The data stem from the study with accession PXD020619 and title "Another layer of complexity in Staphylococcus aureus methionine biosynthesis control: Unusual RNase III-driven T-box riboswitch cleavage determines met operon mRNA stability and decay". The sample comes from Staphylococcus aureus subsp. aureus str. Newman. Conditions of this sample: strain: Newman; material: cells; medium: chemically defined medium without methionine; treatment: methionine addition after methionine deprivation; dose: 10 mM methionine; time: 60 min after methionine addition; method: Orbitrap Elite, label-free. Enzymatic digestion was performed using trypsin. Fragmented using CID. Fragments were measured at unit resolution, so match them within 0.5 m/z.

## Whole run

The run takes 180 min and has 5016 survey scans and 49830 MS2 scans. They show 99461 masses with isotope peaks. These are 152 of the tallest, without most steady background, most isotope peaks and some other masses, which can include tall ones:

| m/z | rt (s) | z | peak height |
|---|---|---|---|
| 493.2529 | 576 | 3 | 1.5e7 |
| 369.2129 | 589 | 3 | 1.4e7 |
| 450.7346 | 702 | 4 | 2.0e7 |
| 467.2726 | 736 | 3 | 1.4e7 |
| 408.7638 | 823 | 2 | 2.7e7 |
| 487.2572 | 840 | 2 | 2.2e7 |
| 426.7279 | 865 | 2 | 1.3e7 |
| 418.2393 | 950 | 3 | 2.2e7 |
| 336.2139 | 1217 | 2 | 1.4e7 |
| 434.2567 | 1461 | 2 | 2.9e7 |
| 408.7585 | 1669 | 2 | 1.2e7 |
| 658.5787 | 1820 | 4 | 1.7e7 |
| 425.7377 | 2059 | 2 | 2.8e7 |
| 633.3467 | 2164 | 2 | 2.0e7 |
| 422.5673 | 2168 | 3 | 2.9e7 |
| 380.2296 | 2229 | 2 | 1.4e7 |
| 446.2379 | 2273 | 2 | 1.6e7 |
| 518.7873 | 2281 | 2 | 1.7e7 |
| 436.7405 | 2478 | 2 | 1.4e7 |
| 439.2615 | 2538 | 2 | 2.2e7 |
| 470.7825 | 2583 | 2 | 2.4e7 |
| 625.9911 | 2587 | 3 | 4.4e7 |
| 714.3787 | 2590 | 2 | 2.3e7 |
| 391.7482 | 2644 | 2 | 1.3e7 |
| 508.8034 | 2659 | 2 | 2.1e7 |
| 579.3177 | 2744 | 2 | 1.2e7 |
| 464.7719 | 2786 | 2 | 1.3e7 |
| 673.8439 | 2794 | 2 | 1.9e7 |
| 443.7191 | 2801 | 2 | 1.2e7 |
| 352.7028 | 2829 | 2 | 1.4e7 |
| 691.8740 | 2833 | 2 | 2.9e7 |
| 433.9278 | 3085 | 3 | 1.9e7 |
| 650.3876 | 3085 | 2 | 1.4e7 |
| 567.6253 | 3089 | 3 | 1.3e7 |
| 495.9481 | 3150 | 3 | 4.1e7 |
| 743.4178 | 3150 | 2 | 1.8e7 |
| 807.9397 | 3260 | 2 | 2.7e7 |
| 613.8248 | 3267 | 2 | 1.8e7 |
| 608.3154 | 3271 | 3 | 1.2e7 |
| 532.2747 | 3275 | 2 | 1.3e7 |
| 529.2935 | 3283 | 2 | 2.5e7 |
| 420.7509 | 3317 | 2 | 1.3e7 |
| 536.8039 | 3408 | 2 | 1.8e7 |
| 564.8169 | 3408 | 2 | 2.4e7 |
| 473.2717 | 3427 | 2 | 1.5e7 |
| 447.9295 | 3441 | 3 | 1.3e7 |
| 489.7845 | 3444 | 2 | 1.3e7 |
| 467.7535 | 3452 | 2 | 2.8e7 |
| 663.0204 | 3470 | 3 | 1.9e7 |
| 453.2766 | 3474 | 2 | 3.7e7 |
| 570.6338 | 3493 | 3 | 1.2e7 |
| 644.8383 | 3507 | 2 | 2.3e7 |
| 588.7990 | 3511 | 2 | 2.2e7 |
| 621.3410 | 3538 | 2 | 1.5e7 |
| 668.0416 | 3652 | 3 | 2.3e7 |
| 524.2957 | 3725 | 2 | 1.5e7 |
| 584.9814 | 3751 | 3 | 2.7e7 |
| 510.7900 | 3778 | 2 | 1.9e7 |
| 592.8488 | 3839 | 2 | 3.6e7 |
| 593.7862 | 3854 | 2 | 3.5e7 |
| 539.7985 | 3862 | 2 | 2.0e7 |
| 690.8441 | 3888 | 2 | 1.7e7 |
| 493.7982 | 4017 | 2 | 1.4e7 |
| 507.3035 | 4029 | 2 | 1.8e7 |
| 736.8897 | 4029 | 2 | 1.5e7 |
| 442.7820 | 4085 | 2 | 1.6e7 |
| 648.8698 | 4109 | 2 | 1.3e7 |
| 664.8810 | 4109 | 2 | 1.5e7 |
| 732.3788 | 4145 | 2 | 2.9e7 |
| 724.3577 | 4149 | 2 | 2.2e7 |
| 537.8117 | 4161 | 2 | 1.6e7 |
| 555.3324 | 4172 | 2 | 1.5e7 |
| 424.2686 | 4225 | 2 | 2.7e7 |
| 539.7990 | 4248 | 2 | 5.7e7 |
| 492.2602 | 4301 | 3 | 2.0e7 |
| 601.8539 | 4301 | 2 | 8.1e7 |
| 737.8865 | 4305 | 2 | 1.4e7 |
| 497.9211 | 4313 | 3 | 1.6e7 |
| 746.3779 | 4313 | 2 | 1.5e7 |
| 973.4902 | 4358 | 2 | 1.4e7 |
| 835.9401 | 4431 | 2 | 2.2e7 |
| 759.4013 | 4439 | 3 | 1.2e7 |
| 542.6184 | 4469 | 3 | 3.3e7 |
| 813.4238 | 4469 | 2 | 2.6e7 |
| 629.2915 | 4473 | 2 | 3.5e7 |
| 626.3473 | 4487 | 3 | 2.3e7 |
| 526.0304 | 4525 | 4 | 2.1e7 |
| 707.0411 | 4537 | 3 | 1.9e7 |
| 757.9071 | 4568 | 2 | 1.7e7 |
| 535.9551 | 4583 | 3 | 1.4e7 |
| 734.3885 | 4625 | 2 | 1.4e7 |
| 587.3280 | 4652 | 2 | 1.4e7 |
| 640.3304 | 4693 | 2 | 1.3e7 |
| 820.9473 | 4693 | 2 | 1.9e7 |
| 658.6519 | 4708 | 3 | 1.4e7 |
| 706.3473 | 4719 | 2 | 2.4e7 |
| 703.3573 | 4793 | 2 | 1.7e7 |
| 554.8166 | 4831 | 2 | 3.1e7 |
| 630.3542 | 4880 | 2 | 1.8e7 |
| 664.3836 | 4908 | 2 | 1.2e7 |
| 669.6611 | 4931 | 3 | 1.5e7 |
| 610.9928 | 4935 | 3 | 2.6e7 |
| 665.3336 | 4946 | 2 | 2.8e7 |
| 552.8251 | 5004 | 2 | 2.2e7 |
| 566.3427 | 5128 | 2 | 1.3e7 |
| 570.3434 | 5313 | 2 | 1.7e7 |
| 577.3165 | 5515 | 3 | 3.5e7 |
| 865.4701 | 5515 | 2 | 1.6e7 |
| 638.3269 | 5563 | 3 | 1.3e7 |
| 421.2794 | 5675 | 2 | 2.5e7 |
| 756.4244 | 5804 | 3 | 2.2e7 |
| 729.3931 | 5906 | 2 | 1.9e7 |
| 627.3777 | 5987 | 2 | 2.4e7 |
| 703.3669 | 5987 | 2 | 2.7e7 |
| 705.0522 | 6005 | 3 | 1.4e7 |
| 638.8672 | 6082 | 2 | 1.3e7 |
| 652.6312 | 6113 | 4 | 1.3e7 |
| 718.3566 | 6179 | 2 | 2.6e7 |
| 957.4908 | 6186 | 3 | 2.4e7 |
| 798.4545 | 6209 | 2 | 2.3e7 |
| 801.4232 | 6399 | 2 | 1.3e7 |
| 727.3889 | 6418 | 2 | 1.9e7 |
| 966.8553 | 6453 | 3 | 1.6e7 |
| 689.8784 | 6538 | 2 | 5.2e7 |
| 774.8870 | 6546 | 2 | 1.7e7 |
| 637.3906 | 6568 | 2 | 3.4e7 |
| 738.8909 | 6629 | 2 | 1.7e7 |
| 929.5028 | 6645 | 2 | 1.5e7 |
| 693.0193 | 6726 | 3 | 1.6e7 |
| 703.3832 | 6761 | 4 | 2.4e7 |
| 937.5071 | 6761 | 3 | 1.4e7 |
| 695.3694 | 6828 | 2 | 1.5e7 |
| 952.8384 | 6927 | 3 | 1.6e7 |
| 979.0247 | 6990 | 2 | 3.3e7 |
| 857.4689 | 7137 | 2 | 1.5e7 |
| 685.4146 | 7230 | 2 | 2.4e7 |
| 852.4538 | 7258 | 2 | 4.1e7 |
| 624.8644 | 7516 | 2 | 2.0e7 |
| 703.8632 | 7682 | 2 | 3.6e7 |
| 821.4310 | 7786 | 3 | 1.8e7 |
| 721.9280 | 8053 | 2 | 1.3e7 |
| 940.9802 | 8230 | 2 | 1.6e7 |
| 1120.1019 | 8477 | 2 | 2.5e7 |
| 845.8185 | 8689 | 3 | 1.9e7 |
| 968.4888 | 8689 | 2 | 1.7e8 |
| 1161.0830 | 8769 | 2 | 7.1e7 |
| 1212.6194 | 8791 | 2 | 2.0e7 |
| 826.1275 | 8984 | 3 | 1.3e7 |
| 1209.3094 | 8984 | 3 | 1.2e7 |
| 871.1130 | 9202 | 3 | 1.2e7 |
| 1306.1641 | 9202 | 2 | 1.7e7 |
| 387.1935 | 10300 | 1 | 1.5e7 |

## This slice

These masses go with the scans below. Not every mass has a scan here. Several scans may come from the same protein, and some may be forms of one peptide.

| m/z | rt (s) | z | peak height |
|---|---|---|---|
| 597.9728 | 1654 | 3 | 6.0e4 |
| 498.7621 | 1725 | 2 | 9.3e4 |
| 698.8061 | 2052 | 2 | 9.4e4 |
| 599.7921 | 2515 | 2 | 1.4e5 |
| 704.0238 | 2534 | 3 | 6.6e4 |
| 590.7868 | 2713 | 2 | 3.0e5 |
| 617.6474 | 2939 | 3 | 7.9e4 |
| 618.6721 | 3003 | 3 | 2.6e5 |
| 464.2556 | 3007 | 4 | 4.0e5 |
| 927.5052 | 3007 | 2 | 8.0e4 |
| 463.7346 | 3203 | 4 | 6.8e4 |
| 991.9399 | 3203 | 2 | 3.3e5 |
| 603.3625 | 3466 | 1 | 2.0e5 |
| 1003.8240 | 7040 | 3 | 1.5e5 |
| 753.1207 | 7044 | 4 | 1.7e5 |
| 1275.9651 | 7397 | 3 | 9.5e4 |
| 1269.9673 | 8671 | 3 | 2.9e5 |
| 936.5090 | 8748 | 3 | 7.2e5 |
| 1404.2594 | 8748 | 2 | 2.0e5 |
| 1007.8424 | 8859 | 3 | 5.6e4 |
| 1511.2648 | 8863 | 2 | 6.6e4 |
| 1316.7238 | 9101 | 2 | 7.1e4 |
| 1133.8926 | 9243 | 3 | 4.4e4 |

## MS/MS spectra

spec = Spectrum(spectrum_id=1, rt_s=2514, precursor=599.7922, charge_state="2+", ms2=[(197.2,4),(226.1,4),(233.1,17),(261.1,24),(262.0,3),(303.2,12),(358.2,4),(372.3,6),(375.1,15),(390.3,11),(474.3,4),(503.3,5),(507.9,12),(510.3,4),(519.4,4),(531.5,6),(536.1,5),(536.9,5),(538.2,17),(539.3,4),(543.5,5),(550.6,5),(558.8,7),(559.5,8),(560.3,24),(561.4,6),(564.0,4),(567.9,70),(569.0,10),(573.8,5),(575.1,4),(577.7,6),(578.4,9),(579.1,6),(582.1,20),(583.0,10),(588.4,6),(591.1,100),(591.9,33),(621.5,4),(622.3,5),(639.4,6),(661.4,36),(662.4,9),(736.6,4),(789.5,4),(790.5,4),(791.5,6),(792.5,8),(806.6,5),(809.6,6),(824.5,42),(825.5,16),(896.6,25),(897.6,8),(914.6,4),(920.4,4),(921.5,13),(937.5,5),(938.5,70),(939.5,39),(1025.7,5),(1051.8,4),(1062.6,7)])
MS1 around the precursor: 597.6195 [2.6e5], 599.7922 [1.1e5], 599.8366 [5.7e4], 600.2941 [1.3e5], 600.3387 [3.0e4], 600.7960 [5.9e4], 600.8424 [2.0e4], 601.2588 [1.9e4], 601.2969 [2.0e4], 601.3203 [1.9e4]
Peaks accounted for: y3 (390.3), y4 (503.3), y5 (560.3), y6 (661.4), y7 (824.5), y8 (938.5), b3 (375.1), b4 (538.2), b5 (639.4), y3-H2O (372.3), b3-NH3 (358.2), b5-NH3 (622.3), b7-H2O (791.5), a2 (233.1), a4 (510.3), b2 or y2 (261.1), b8-NH3 or y8-NH3 (921.5), parent-H2O++ (591.1), b4 isotope (539.3), y5 isotope (561.4), y6 isotope (662.4), y7 isotope (825.5), y8 isotope (939.5)
Candidates, best first:
  M[Oxidation]LNYTGLENK: 99%
Protein: UDP-N-acetylmuramoylalanine--D-glutamate ligase (murD, A6QG83)

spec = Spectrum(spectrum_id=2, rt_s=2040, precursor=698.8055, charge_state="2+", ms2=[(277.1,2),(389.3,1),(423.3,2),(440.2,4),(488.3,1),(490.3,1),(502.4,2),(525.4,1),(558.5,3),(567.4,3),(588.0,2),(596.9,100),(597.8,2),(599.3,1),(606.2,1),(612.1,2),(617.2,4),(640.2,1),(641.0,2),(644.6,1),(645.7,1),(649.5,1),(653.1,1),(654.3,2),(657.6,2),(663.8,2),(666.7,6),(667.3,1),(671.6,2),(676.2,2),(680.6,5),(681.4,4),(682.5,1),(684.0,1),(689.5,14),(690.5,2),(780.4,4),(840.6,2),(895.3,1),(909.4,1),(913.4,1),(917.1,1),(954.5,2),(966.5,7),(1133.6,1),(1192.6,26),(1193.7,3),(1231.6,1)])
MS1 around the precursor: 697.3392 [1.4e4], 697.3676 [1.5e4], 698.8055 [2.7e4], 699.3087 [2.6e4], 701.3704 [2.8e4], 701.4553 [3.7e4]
Peaks accounted for: y4 (389.3), y5 (502.4), y9 (966.5), y11 (1192.6), y11++ (596.9), b6 (617.2), b8 (895.3), parent-H2O++ (689.5), y11 isotope (1193.7)
Candidates, best first:
  GM[Oxidation]PEGEYDLGGQK: 99%
Protein: N-acetylglucosamine-6-phosphate deacetylase (nagA, A0A0H3K7G5)

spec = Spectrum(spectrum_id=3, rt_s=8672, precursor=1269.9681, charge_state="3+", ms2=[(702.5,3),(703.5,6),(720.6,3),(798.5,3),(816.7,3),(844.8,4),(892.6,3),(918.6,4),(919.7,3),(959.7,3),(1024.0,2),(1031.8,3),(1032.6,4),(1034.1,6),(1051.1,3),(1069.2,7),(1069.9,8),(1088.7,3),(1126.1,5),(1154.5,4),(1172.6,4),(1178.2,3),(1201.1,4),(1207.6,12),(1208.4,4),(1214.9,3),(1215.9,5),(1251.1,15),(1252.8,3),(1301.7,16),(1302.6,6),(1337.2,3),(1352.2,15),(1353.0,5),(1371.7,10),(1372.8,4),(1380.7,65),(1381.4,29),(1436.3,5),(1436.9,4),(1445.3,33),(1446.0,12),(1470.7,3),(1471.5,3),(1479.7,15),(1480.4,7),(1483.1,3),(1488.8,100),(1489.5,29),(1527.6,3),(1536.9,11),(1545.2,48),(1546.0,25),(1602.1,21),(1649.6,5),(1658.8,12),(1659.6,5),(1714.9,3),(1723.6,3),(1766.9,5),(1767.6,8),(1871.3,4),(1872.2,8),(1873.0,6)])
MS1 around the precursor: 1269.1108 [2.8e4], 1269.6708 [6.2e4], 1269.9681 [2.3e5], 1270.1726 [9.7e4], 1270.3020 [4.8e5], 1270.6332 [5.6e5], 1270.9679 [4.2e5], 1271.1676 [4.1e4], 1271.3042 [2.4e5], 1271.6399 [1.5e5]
Peaks accounted for: y9 (959.7), y20++ (1069.2), y23++ (1251.1), y25++ (1352.2), y26++ (1380.7), y29++ (1545.2), y31++ (1658.8), b11 (1207.6), y28-NH3++ or y28-H2O++ (1479.7)
Candidates, best first:
  YLSENLLSEGTTSYLATTMTQSTDKIDNALTNIAK: 90%
Protein: N-acetylglucosamine-6-phosphate deacetylase (nagA, A0A0H3K7G5)

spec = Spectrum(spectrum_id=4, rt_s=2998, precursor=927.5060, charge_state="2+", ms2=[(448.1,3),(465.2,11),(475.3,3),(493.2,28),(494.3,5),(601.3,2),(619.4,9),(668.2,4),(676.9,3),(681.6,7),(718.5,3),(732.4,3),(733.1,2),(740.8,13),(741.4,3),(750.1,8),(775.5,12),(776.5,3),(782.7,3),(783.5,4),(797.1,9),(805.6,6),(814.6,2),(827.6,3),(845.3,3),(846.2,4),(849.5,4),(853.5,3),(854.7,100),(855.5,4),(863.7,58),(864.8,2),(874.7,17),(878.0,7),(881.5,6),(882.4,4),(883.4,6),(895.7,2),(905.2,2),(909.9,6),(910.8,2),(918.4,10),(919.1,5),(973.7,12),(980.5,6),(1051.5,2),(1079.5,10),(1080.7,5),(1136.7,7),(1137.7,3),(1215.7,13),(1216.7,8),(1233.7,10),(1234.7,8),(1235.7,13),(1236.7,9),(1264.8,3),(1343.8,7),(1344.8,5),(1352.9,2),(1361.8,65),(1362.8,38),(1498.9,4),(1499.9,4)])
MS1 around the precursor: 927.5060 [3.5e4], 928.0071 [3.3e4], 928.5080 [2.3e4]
Peaks accounted for: y5 (619.4), y6 (775.5), y7 (874.7), y8 (973.7), y9 (1136.7), y10 (1264.8), y11 (1361.8), y11++ (681.6), y12 (1498.9), y12++ (750.1), y14++ (849.5), y15++ (878.0), b5 (493.2), b7 (718.5), b8 (881.5), b9 (980.5), b10 (1079.5), b11 (1235.7), b14++ (797.1), b15++ (854.7), y5-H2O (601.3), y11-H2O (1343.8), b5-H2O (475.3), a5 (465.2), a8 (853.5), parent-H2O++ (918.4), b5 isotope (494.3), y6 isotope (776.5), b10 isotope (1080.7), y9 isotope (1137.7), b11 isotope (1236.7), y11 isotope (1362.8), y12 isotope (1499.9)
Candidates, best first:
  VGAQHPQYVVRPFIDK: 99%
Protein: N-acetylglucosamine-6-phosphate deacetylase (nagA, A0A0H3K7G5)

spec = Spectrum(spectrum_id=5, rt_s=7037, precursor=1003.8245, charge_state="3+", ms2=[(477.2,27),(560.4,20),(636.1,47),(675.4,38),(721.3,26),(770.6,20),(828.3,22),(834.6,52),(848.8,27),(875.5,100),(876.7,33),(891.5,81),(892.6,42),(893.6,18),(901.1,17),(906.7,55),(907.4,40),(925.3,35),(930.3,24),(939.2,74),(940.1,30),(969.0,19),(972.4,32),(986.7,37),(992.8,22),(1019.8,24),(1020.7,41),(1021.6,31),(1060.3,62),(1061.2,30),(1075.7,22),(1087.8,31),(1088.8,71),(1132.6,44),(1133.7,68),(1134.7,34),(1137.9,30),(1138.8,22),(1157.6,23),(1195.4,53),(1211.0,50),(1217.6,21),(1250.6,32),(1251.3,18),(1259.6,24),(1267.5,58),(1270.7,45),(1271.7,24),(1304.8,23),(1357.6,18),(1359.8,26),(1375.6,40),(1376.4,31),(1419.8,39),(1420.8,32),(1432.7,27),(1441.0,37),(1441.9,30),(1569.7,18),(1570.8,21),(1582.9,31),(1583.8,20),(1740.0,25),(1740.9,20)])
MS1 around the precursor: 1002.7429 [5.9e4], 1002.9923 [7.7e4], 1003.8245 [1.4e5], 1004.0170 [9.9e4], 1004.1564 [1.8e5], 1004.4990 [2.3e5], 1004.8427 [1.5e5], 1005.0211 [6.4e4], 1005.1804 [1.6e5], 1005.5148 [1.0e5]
Peaks accounted for: y4 (477.2), y7 (834.6), y8 (891.5), y9 (1020.7), y10 (1133.7), y11 (1270.7), y13 (1441.0), y13++ (721.3), y14++ (770.6), y19++ (1019.8), y21++ (1137.9), y22++ (1195.4), y23++ (1259.6), y25+++ (906.7), b8 (972.4), b10 (1157.6), b12 (1357.6), b14 (1569.7), b16 (1740.0), b17++ (939.2), b19++ (1060.3), b20++ (1088.8), b22++ (1211.0), b23++ (1267.5), b25++ (1375.6), b17-H2O++ (930.3), y8 isotope (892.6), y9 isotope (1021.6), y10 isotope (1134.7), y11 isotope (1271.7), y13 isotope (1441.9), b14 isotope (1570.8), b16 isotope (1740.9)
Candidates, best first:
  YEAEQDVHNAAEIVGIHLEGPFISENK: 99%
Protein: N-acetylglucosamine-6-phosphate deacetylase (nagA, A0A0H3K7G5)

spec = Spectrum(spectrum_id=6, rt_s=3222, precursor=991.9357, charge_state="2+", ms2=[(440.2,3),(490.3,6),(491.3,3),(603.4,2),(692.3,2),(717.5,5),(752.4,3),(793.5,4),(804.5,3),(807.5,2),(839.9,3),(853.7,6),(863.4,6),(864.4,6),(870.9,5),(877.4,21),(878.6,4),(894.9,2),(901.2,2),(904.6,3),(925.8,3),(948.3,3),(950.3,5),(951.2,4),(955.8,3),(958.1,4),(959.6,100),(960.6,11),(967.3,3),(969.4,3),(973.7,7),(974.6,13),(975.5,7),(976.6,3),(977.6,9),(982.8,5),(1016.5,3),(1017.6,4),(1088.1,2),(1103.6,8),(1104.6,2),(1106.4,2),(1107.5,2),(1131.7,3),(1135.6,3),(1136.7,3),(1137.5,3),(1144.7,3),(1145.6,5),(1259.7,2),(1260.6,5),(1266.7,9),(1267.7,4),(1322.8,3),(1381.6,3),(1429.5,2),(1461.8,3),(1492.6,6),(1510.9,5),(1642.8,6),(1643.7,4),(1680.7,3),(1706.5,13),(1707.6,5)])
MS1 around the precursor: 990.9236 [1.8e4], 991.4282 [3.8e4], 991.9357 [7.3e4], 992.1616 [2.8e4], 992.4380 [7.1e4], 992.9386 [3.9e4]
Peaks accounted for: y3 (440.2), y4 (603.4), y6 (877.4), y8 (1103.6), y10 (1381.6), y11 (1510.9), b13 (1680.7), b7-NH3 (863.4), b10 or y9 (1266.7), y6 isotope (878.6), y8 isotope (1104.6)
Candidates, best first:
  NQTEEDYLIC[Carbamidomethyl]NYHQR: 99%
Protein: UDP-N-acetylmuramoylalanine--D-glutamate ligase (murD, A6QG83)

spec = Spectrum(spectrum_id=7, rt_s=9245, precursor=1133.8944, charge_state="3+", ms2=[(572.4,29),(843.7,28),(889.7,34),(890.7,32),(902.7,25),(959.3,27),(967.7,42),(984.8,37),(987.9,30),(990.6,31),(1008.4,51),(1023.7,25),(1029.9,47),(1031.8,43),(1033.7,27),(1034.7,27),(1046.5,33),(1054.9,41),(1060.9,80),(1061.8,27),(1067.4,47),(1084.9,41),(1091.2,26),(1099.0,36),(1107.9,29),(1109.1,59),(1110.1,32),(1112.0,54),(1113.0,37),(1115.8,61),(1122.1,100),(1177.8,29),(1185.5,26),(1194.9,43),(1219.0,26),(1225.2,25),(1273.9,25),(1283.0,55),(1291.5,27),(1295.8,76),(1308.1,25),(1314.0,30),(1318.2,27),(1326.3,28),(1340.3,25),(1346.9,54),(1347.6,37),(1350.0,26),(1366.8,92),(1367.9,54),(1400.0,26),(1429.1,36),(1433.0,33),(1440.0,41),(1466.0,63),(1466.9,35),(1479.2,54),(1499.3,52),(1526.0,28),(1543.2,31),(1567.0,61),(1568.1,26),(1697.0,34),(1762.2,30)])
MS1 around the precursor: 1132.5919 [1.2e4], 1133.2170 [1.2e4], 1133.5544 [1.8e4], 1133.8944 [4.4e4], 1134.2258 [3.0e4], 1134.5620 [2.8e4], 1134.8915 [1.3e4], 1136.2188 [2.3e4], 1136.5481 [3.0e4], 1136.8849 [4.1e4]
Peaks accounted for: y8 (902.7), y9 (1031.8), y10 (1194.9), y11 (1295.8), y12 (1366.8), y13 (1466.0), y14 (1567.0), y19++ (1054.9), y22++ (1225.2), y23++ (1283.0), y24++ (1346.9), y26++ (1479.2), y28+++ (1067.4), b13 (1526.0), b17++ (967.7), b23++ (1314.0), y10-NH3 (1177.8), y15-H2O++ (843.7), b24-H2O++ (1340.3), y23-H2O++ or b11-H2O (1273.9), y12 isotope (1367.9), y13 isotope (1466.9), y14 isotope (1568.1)
Candidates, best first:
  EALETYKDDIIFSIGHTVATYEEAVEAVER isolated at M+1: 99%
Protein: N-acetylglucosamine-6-phosphate deacetylase (nagA, A0A0H3K7G5)

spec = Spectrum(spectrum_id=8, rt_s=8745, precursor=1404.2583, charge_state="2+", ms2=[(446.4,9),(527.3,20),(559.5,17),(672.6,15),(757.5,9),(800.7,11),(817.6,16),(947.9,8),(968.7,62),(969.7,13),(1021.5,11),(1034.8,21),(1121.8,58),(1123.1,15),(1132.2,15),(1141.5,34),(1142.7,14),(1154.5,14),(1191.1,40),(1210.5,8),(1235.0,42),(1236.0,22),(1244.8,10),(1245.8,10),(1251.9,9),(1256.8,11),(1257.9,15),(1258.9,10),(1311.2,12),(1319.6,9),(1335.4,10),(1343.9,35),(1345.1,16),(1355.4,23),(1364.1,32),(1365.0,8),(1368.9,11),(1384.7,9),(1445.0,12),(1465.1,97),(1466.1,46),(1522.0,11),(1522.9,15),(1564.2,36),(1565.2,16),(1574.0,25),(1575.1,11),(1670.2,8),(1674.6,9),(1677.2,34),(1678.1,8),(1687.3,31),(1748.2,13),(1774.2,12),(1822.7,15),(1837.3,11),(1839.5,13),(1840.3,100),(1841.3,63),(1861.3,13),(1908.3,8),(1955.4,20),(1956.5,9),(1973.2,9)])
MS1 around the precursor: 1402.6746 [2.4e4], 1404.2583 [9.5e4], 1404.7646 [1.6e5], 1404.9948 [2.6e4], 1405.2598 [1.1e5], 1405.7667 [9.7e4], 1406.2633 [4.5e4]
Peaks accounted for: y4 (446.4), y5 (559.5), y6 (672.6), y7 (800.7), y8 (947.9), y9 (1034.8), y10 (1121.8), y11 (1235.0), y12 (1364.1), y13 (1465.1), y14 (1564.2), y15 (1677.2), y16 (1840.3), y17 (1955.4), y20++ (1141.5), y21++ (1191.1), y23++ (1319.6), b5 (527.3), b9 (968.7), b11 (1244.8), b12 (1343.9), b13 (1445.0), b14 (1574.0), b15 (1687.3), b16 (1774.2), b17 (1861.3), b22++ (1210.5), b15-NH3 (1670.2), b9 isotope (969.7), y11 isotope (1236.0), b12 isotope (1345.1), y12 isotope (1365.0), y13 isotope (1466.1), y14 isotope (1565.2), b14 isotope (1575.1), y15 isotope (1678.1), y16 isotope (1841.3), y17 isotope (1956.5)
Candidates, best first:
  VAQEVKPTDYLVTELSSFQLLGIEK: 99%
Protein: UDP-N-acetylmuramoylalanine--D-glutamate ligase (murD, A6QG83)

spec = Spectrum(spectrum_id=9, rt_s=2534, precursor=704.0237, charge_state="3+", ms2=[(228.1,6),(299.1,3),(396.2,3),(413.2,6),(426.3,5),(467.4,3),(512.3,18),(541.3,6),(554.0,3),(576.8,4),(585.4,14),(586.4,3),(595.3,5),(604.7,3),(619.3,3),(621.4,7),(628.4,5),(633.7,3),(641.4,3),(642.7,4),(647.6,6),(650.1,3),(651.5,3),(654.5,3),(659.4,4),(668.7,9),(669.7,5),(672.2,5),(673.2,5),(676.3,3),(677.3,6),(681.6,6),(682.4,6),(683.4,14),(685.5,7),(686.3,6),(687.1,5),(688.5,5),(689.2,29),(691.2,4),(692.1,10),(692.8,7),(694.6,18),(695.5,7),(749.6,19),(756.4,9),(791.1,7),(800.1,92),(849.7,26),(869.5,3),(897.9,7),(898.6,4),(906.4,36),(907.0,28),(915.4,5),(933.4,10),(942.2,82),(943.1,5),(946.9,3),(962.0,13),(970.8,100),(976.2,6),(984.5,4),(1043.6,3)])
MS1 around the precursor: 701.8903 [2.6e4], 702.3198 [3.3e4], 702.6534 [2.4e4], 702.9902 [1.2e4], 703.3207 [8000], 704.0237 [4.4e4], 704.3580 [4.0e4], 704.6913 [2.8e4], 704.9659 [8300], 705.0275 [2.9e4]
Peaks accounted for: y4 (426.3), y5 (541.3), y7 (756.4), y9 (984.5), y11++ (585.4), y14++ (749.6), y15++ (800.1), y16++ (849.7), y17++ (906.4), y18++ (942.2), y19++ (970.8), b2 (228.1), b3 (299.1), b4 (413.2), b5 (512.3), b12++ (621.4), b7-H2O (694.6), y18-H2O++ or y18-NH3++ (933.4), b7-H2O isotope (695.5)
Candidates, best first:
  [Carbamidomethyl]-LGANVTVNDGKDLSQDAHAK: 85%
Protein: UDP-N-acetylmuramoylalanine--D-glutamate ligase (murD, A6QG83)

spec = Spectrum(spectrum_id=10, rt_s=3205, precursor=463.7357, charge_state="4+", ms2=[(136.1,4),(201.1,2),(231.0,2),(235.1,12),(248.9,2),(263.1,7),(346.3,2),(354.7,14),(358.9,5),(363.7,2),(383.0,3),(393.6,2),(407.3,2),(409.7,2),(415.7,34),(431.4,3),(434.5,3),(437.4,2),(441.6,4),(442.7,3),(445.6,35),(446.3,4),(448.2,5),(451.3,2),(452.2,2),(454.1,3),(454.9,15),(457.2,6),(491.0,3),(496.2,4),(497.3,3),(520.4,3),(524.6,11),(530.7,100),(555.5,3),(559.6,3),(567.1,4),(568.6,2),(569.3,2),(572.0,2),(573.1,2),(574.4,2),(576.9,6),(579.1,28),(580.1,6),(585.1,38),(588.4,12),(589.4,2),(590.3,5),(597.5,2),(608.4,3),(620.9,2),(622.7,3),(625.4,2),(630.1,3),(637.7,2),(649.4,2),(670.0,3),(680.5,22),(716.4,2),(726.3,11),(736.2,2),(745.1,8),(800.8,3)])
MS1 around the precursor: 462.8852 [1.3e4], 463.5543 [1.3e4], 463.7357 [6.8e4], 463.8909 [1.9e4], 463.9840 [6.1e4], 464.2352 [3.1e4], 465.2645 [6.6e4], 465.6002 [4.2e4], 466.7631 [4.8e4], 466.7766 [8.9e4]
Peaks accounted for: y4 (496.2), y6 (716.4), y11+++ (415.7), y12++ (680.5), y15+++ (585.1), b2 (263.1), b5 (608.4), y14-H2O+++ (524.6), y15-H2O+++ (579.1), b11-H2O++ (588.4), b13-H2O++ (726.3), a2 (235.1), y9++ or y14+++ (530.7), immonium Y (136.1)
Candidates, best first:
  VYTEDGKIDN[Deamidated]GYIHVK: 55%
Protein: N-acetylglucosamine-6-phosphate deacetylase (nagA, A0A0H3K7G5), if the peptide is right

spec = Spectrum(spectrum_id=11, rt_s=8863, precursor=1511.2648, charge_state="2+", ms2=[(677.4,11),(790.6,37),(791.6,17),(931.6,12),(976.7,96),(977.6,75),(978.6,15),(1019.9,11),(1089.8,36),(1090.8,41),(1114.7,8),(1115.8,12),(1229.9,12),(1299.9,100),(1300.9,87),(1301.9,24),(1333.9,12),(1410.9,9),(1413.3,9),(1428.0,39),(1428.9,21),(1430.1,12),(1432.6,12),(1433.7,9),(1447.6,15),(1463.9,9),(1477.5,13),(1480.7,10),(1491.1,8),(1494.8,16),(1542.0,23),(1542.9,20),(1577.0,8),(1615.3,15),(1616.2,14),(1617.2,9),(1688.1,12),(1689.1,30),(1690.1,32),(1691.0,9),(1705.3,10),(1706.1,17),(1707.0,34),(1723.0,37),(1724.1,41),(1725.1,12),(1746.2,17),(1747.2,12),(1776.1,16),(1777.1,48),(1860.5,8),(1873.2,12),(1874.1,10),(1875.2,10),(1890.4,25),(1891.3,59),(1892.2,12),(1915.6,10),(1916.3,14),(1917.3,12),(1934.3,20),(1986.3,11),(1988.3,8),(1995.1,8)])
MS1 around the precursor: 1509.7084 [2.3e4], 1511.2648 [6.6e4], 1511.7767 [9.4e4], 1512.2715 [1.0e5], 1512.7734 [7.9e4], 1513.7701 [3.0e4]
Peaks accounted for: y6 (677.4), y7 (790.6), y8 (976.7), y9 (1089.8), y11 (1299.9), y12 (1428.0), y13 (1542.0), y14 (1689.1), y15 (1776.1), b13 (1333.9), b16 (1723.0), y12-NH3 (1410.9), b9-NH3 (931.6), b11-H2O (1114.7), b11-NH3 (1115.8), b12-NH3 (1229.9), b14-NH3 (1463.9), b15-H2O (1577.0), y7 isotope (791.6), y8 isotope (977.6), y11 isotope (1300.9), y12 isotope (1428.9), y13 isotope (1542.9), y14 isotope (1690.1), b16 isotope (1724.1)
Candidates, best first:
  ATNTLATQFALNSFNQPIIWLC[Carbamidomethyl]GGLDR: 90%
Protein: UDP-N-acetylmuramoylalanine--D-glutamate ligase (murD, A6QG83)

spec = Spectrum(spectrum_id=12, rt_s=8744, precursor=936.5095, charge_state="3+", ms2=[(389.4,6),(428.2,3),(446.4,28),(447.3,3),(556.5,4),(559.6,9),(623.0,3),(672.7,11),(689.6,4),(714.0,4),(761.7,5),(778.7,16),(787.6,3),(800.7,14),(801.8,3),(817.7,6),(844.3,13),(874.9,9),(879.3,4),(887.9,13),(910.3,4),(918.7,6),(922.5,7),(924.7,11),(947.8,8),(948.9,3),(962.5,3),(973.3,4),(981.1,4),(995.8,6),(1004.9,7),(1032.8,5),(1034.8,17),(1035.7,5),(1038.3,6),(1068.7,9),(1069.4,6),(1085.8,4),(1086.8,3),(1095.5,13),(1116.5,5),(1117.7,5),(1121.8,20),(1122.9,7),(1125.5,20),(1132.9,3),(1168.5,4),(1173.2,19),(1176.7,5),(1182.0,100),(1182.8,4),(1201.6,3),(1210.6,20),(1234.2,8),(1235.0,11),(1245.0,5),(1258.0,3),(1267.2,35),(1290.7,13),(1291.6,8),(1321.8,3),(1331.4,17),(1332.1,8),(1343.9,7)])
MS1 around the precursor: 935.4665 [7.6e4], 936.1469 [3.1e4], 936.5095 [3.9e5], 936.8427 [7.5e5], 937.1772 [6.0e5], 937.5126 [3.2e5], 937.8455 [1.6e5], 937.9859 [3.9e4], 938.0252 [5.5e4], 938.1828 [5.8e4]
Same neutral mass as scan 8, in a different charge state and at about the same time. Recurring here: scan 8's b22++, y4, y5, y7, y8, y9, y10 and y11.
Peaks accounted for: y3 (389.4), y4 (446.4), y5 (559.6), y7 (800.7), y8 (947.8), y9 (1034.8), y10 (1121.8), y11 (1235.0), b11++ (623.0), b12 (1343.9), b14++ (787.6), b15++ (844.3), b16++ (887.9), b18++ (1004.9), b19++ (1068.7), b20++ (1125.5), b21++ (1182.0), b22++ (1210.6), b23++ (1267.2), b24++ (1331.4), b14-H2O++ (778.7), y6 or b12++ (672.7), y4 isotope (447.3), y7 isotope (801.8), y8 isotope (948.9), y9 isotope (1035.7), y10 isotope (1122.9)
Candidates, best first:
  VAQEVKPTDYLVTELSSFQLLGIEK: 99%
Protein: UDP-N-acetylmuramoylalanine--D-glutamate ligase (murD, A6QG83)

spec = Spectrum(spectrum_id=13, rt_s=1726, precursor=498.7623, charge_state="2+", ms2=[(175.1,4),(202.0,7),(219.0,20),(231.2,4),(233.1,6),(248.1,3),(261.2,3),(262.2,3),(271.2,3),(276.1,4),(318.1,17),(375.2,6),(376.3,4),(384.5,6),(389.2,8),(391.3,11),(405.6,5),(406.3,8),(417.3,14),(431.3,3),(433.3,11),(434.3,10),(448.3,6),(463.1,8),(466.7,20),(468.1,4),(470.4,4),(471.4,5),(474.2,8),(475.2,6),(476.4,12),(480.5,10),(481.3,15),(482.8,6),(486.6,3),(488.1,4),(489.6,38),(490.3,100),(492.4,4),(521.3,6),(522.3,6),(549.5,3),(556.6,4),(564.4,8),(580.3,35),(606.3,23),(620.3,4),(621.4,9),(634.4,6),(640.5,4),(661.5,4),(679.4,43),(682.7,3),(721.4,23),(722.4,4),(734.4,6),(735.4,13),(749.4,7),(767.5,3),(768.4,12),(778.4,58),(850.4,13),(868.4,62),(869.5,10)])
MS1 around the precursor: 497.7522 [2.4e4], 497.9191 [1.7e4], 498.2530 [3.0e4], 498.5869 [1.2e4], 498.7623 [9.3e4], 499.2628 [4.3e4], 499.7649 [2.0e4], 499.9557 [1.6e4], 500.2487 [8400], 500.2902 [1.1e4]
Peaks accounted for: y2 (248.1), y4 (433.3), y5 (580.3), y6 (679.4), y7 (778.4), b2 (219.0), b3 (318.1), b4 (417.3), b5 (564.4), b6 (621.4), b7 (749.4), b8 (850.4), y2-NH3 (231.2), a7 (721.4), parent-H2O++ (489.6)
Candidates, best first:
  AM[Oxidation]VVFGQTK: 99%
Protein: UDP-N-acetylmuramoylalanine--D-glutamate ligase (murD, A6QG83)

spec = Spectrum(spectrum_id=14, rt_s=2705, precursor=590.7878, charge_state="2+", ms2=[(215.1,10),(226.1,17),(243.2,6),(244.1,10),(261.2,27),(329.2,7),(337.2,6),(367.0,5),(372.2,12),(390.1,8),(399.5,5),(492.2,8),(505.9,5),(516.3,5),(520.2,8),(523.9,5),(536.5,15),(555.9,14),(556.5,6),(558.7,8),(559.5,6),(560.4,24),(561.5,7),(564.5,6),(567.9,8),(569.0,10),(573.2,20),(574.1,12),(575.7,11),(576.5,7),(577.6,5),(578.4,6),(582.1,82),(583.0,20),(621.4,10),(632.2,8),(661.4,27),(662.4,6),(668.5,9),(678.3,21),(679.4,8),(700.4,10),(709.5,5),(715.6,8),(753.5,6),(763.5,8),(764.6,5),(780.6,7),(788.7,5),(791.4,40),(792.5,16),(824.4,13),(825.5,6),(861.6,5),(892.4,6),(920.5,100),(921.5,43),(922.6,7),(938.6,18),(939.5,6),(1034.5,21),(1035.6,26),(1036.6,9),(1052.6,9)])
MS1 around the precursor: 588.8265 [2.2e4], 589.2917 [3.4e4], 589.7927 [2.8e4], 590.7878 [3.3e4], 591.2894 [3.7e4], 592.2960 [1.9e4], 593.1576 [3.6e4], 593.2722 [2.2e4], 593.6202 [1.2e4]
Peaks accounted for: -
Candidates, best first: unidentified

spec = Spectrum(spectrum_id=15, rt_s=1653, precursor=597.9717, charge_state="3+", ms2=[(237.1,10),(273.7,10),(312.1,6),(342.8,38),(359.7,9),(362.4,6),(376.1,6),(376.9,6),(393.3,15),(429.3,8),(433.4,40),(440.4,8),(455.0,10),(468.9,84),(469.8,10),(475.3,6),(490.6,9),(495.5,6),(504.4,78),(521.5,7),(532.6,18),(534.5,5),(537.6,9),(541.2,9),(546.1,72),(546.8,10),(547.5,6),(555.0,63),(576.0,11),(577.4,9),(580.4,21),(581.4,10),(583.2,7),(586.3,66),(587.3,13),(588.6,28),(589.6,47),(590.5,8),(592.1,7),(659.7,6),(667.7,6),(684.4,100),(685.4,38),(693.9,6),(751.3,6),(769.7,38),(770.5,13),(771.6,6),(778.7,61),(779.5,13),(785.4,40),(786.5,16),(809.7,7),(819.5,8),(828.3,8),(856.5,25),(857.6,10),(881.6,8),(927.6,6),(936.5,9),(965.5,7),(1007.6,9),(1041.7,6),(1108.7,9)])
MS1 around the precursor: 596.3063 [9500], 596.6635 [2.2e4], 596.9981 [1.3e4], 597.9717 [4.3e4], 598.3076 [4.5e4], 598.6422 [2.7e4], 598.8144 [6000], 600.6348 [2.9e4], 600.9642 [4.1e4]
Peaks accounted for: y3 (440.4), y4 (587.3), y5 (684.4), y5++ (342.8), y6 (785.4), y6++ (393.3), y7 (856.5), y8 (927.6), y9 (1041.7), y9++ (521.5), y13++ (778.7), y14++ (828.3), b2 (237.1), b4 (475.3), b6 (751.3), b7++ (433.4), b8 (936.5), b8++ (468.9), b9 (1007.6), b9++ (504.4), b10 (1108.7), b10++ (555.0), b14++ (809.7), b9-H2O++ (495.5), parent-H2O+++ (592.1), y5 isotope (685.4), y6 isotope (786.5), y7 isotope (857.6)
Candidates, best first:
  HVTHLYNAATPFQHR: 99%
Protein: N-acetylglucosamine-6-phosphate deacetylase (nagA, A0A0H3K7G5)

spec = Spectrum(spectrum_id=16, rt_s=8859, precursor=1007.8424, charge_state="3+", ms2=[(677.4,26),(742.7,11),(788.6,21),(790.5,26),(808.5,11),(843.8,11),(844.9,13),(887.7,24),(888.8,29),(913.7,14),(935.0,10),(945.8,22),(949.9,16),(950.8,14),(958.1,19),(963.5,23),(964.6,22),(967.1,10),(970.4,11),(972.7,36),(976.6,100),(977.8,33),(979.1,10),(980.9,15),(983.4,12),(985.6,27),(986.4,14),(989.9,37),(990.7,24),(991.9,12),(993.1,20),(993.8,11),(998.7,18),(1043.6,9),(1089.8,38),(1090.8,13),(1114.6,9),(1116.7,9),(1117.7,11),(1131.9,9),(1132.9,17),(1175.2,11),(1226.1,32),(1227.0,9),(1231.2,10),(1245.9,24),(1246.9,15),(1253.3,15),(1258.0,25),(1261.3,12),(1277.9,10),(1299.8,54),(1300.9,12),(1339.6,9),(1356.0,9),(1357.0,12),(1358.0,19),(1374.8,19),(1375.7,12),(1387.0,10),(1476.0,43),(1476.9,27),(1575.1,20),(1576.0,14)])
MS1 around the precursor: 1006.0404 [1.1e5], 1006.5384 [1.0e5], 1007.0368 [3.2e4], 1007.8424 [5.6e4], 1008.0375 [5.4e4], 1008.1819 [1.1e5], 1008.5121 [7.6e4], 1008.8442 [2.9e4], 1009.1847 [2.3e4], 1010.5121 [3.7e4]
Same neutral mass as scan 11, at another charge and at about the same time. The peaks in common include scan 11's y6, y7, y8, y9 and y11.
Peaks accounted for: y6 (677.4), y7 (790.5), y8 (976.6), y9 (1089.8), y11 (1299.8), y15++ (888.8), y16++ (945.8), y20++ (1175.2), y21++ (1226.1), y22++ (1261.3), y26++ (1476.0), b18++ (967.1), b20++ (1116.7), b22++ (1253.3), b18-H2O++ (958.1), b25-H2O++ (1358.0), y8 isotope (977.8), y9 isotope (1090.8), y11 isotope (1300.9)
Candidates, best first:
  ATNTLATQFALNSFNQPIIWLC[Carbamidomethyl]GGLDR: 90%
Protein: UDP-N-acetylmuramoylalanine--D-glutamate ligase (murD, A6QG83)

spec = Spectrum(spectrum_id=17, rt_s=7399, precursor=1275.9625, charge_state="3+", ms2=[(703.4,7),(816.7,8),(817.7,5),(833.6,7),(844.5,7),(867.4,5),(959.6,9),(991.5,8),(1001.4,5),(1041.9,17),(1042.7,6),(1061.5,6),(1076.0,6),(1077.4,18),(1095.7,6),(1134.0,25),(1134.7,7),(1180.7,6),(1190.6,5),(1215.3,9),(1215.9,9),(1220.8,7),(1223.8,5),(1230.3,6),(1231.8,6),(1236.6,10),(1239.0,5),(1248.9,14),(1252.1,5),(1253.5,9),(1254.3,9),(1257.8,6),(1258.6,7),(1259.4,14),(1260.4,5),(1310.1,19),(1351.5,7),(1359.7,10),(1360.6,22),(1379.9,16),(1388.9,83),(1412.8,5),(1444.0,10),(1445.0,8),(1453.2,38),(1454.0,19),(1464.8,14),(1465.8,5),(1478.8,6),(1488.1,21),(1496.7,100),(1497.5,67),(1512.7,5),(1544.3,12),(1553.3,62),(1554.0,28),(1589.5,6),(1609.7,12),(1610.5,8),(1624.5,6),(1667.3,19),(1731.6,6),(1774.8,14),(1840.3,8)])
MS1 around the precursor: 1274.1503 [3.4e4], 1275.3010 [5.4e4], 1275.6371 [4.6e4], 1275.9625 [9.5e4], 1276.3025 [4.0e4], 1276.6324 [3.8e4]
Peaks accounted for: y8 (844.5), y9 (959.6), y18++ (991.5), y19++ (1041.9), y20++ (1077.4), y21++ (1134.0), y22++ (1215.9), y23++ (1259.4), y24++ (1310.1), y25++ (1360.6), y26++ (1388.9), y27++ (1453.2), y28++ (1496.7), y29++ (1553.3), y30++ (1609.7), y31++ (1667.3), y32++ (1731.6), y33++ (1774.8), b7 (833.6), b34++ (1840.3), y26-H2O++ (1379.9), y29-H2O++ (1544.3), b6-NH3 (703.4), b11-NH3 (1190.6)
Candidates, best first:
  YLSENLLSEGTTSYLATTM[Oxidation]TQ[Deamidated]STDKIDNALTNIAK isolated at M+1: 50%
  YLSENLLSEGTTSYLATTM[Oxidation]TQSTDKIDN[Deamidated]ALTNIAK isolated at M+1: 20%
  YLSENLLSEGTTSYLATTM[Oxidation]TQSTDKIDNALTN[Deamidated]IAK isolated at M+1: 20%
Protein: N-acetylglucosamine-6-phosphate deacetylase (nagA, A0A0H3K7G5)

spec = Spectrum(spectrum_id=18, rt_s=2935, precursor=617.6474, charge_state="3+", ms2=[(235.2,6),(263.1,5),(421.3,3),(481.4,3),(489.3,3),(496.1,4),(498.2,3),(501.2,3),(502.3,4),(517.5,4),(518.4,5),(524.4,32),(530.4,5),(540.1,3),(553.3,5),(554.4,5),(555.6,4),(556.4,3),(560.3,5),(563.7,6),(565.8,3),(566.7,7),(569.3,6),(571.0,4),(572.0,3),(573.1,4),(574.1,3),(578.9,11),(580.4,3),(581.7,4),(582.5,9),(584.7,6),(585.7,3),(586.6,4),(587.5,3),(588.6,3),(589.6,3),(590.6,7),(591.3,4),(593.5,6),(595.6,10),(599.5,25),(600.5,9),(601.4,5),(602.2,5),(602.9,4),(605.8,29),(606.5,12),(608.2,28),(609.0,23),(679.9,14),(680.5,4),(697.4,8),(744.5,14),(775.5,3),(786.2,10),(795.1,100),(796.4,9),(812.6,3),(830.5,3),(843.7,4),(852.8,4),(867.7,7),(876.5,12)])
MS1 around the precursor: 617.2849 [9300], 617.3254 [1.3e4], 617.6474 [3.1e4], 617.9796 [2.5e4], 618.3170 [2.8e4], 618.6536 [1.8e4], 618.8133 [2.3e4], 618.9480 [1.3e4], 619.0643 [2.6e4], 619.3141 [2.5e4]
Peaks accounted for: y7 (830.5), y12++ (679.9), y13++ (744.5), y14++ (795.1), y15++ (876.5), b2 (263.1), b5 (608.2), y14-H2O++ (786.2), y14-H2O+++ (524.4), a2 (235.2)
Candidates, best first:
  VYTEDGKIDNGYIHVK: 99%
Protein: N-acetylglucosamine-6-phosphate deacetylase (nagA, A0A0H3K7G5)

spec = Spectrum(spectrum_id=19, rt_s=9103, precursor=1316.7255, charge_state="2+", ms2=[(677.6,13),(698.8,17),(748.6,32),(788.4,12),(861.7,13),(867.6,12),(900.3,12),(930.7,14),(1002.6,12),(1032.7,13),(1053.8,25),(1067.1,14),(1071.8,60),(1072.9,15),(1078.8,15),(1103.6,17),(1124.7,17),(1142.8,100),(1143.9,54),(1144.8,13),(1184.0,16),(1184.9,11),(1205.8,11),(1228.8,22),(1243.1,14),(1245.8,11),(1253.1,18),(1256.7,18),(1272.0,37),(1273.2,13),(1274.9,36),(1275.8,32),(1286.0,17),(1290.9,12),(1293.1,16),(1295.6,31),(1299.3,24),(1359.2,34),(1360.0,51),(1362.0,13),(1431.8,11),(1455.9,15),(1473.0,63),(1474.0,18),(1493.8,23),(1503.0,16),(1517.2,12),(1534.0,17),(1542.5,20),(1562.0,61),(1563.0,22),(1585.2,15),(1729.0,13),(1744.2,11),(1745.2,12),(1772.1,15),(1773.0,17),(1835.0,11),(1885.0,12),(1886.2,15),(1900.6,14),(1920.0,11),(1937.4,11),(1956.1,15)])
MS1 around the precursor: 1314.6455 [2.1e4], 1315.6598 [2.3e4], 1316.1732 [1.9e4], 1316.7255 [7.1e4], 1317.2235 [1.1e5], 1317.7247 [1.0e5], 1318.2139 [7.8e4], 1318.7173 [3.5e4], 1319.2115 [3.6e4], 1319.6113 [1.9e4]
Peaks accounted for: y7 (677.6), y8 (748.6), y9 (861.7), y11 (1071.8), y12 (1142.8), y13 (1272.0), y18 (1835.0), b11 (1274.9), b12 (1362.0), b14 (1562.0), b16 (1772.1), b18 (1956.1), y11-H2O (1053.8), b8-H2O (867.6), b13-H2O (1473.0), a14 (1534.0), y11 isotope (1072.9), y12 isotope (1143.9), y13 isotope (1273.2), b11 isotope (1275.8), b13-H2O isotope (1474.0), b14 isotope (1563.0), b16 isotope (1773.0)
Candidates, best first:
  ILTEVELSYLISEAPIIAVTGTN[Deamidated]GK: 35%
Protein: UDP-N-acetylmuramoylalanine--D-glutamate ligase (murD, A6QG83), if the peptide is right

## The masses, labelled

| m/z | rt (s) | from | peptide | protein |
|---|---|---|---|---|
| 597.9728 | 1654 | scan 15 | HVTHLYNAATPFQHR | nagA |
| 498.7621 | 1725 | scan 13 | AM[Oxidation]VVFGQTK | murD |
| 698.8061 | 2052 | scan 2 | GM[Oxidation]PEGEYDLGGQK | nagA |
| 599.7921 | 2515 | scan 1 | M[Oxidation]LNYTGLENK | murD |
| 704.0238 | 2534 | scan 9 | [Carbamidomethyl]-LGANVTVNDGKDLSQDAHAK | murD |
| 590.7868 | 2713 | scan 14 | not assigned | - |
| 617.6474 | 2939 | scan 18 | VYTEDGKIDNGYIHVK | nagA |
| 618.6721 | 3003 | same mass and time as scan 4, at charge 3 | VGAQHPQYVVRPFIDK | nagA |
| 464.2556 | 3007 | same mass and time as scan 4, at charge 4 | VGAQHPQYVVRPFIDK | nagA |
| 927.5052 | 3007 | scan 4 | VGAQHPQYVVRPFIDK | nagA |
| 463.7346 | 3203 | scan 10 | VYTEDGKIDN[Deamidated]GYIHVK (uncertain) | nagA, if the peptide is right |
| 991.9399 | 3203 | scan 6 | NQTEEDYLIC[Carbamidomethyl]NYHQR | murD |
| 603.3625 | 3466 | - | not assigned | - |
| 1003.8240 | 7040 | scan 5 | YEAEQDVHNAAEIVGIHLEGPFISENK | nagA |
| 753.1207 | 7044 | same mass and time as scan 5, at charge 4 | YEAEQDVHNAAEIVGIHLEGPFISENK | nagA |
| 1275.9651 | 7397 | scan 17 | YLSENLLSEGTTSYLATTM[Oxidation]TQ[Deamidated]STDKIDNALTNIAK isolated at M+1 (uncertain) | nagA |
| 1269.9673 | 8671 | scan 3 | YLSENLLSEGTTSYLATTMTQSTDKIDNALTNIAK | nagA |
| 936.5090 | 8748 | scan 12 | VAQEVKPTDYLVTELSSFQLLGIEK | murD |
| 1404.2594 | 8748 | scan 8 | VAQEVKPTDYLVTELSSFQLLGIEK | murD |
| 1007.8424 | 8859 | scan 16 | ATNTLATQFALNSFNQPIIWLC[Carbamidomethyl]GGLDR | murD |
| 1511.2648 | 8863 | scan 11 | ATNTLATQFALNSFNQPIIWLC[Carbamidomethyl]GGLDR | murD |
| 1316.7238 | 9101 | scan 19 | ILTEVELSYLISEAPIIAVTGTN[Deamidated]GK (only a guess) | murD, if the peptide is right |
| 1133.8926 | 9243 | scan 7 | EALETYKDDIIFSIGHTVATYEEAVEAVER isolated at M+1 | nagA |

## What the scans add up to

- Scans 1, 6, 8, 9, 11, 12, 13 and 16: 6 peptides of UDP-N-acetylmuramoylalanine--D-glutamate ligase (murD, A6QG83). These scans cover residues 1-10, 31-50, 153-177, 212-226, 329-355 and 371-379 of its 449 residues. Scan 19 may belong here too.
- Scans 2, 3, 4, 5, 7, 15, 17 and 18: 7 peptides of N-acetylglucosamine-6-phosphate deacetylase (nagA, A0A0H3K7G5). These scans cover residues 11-26, 87-164, 190-219, 223-237 and 290-302 of its 393 residues. Scan 10 may belong here too.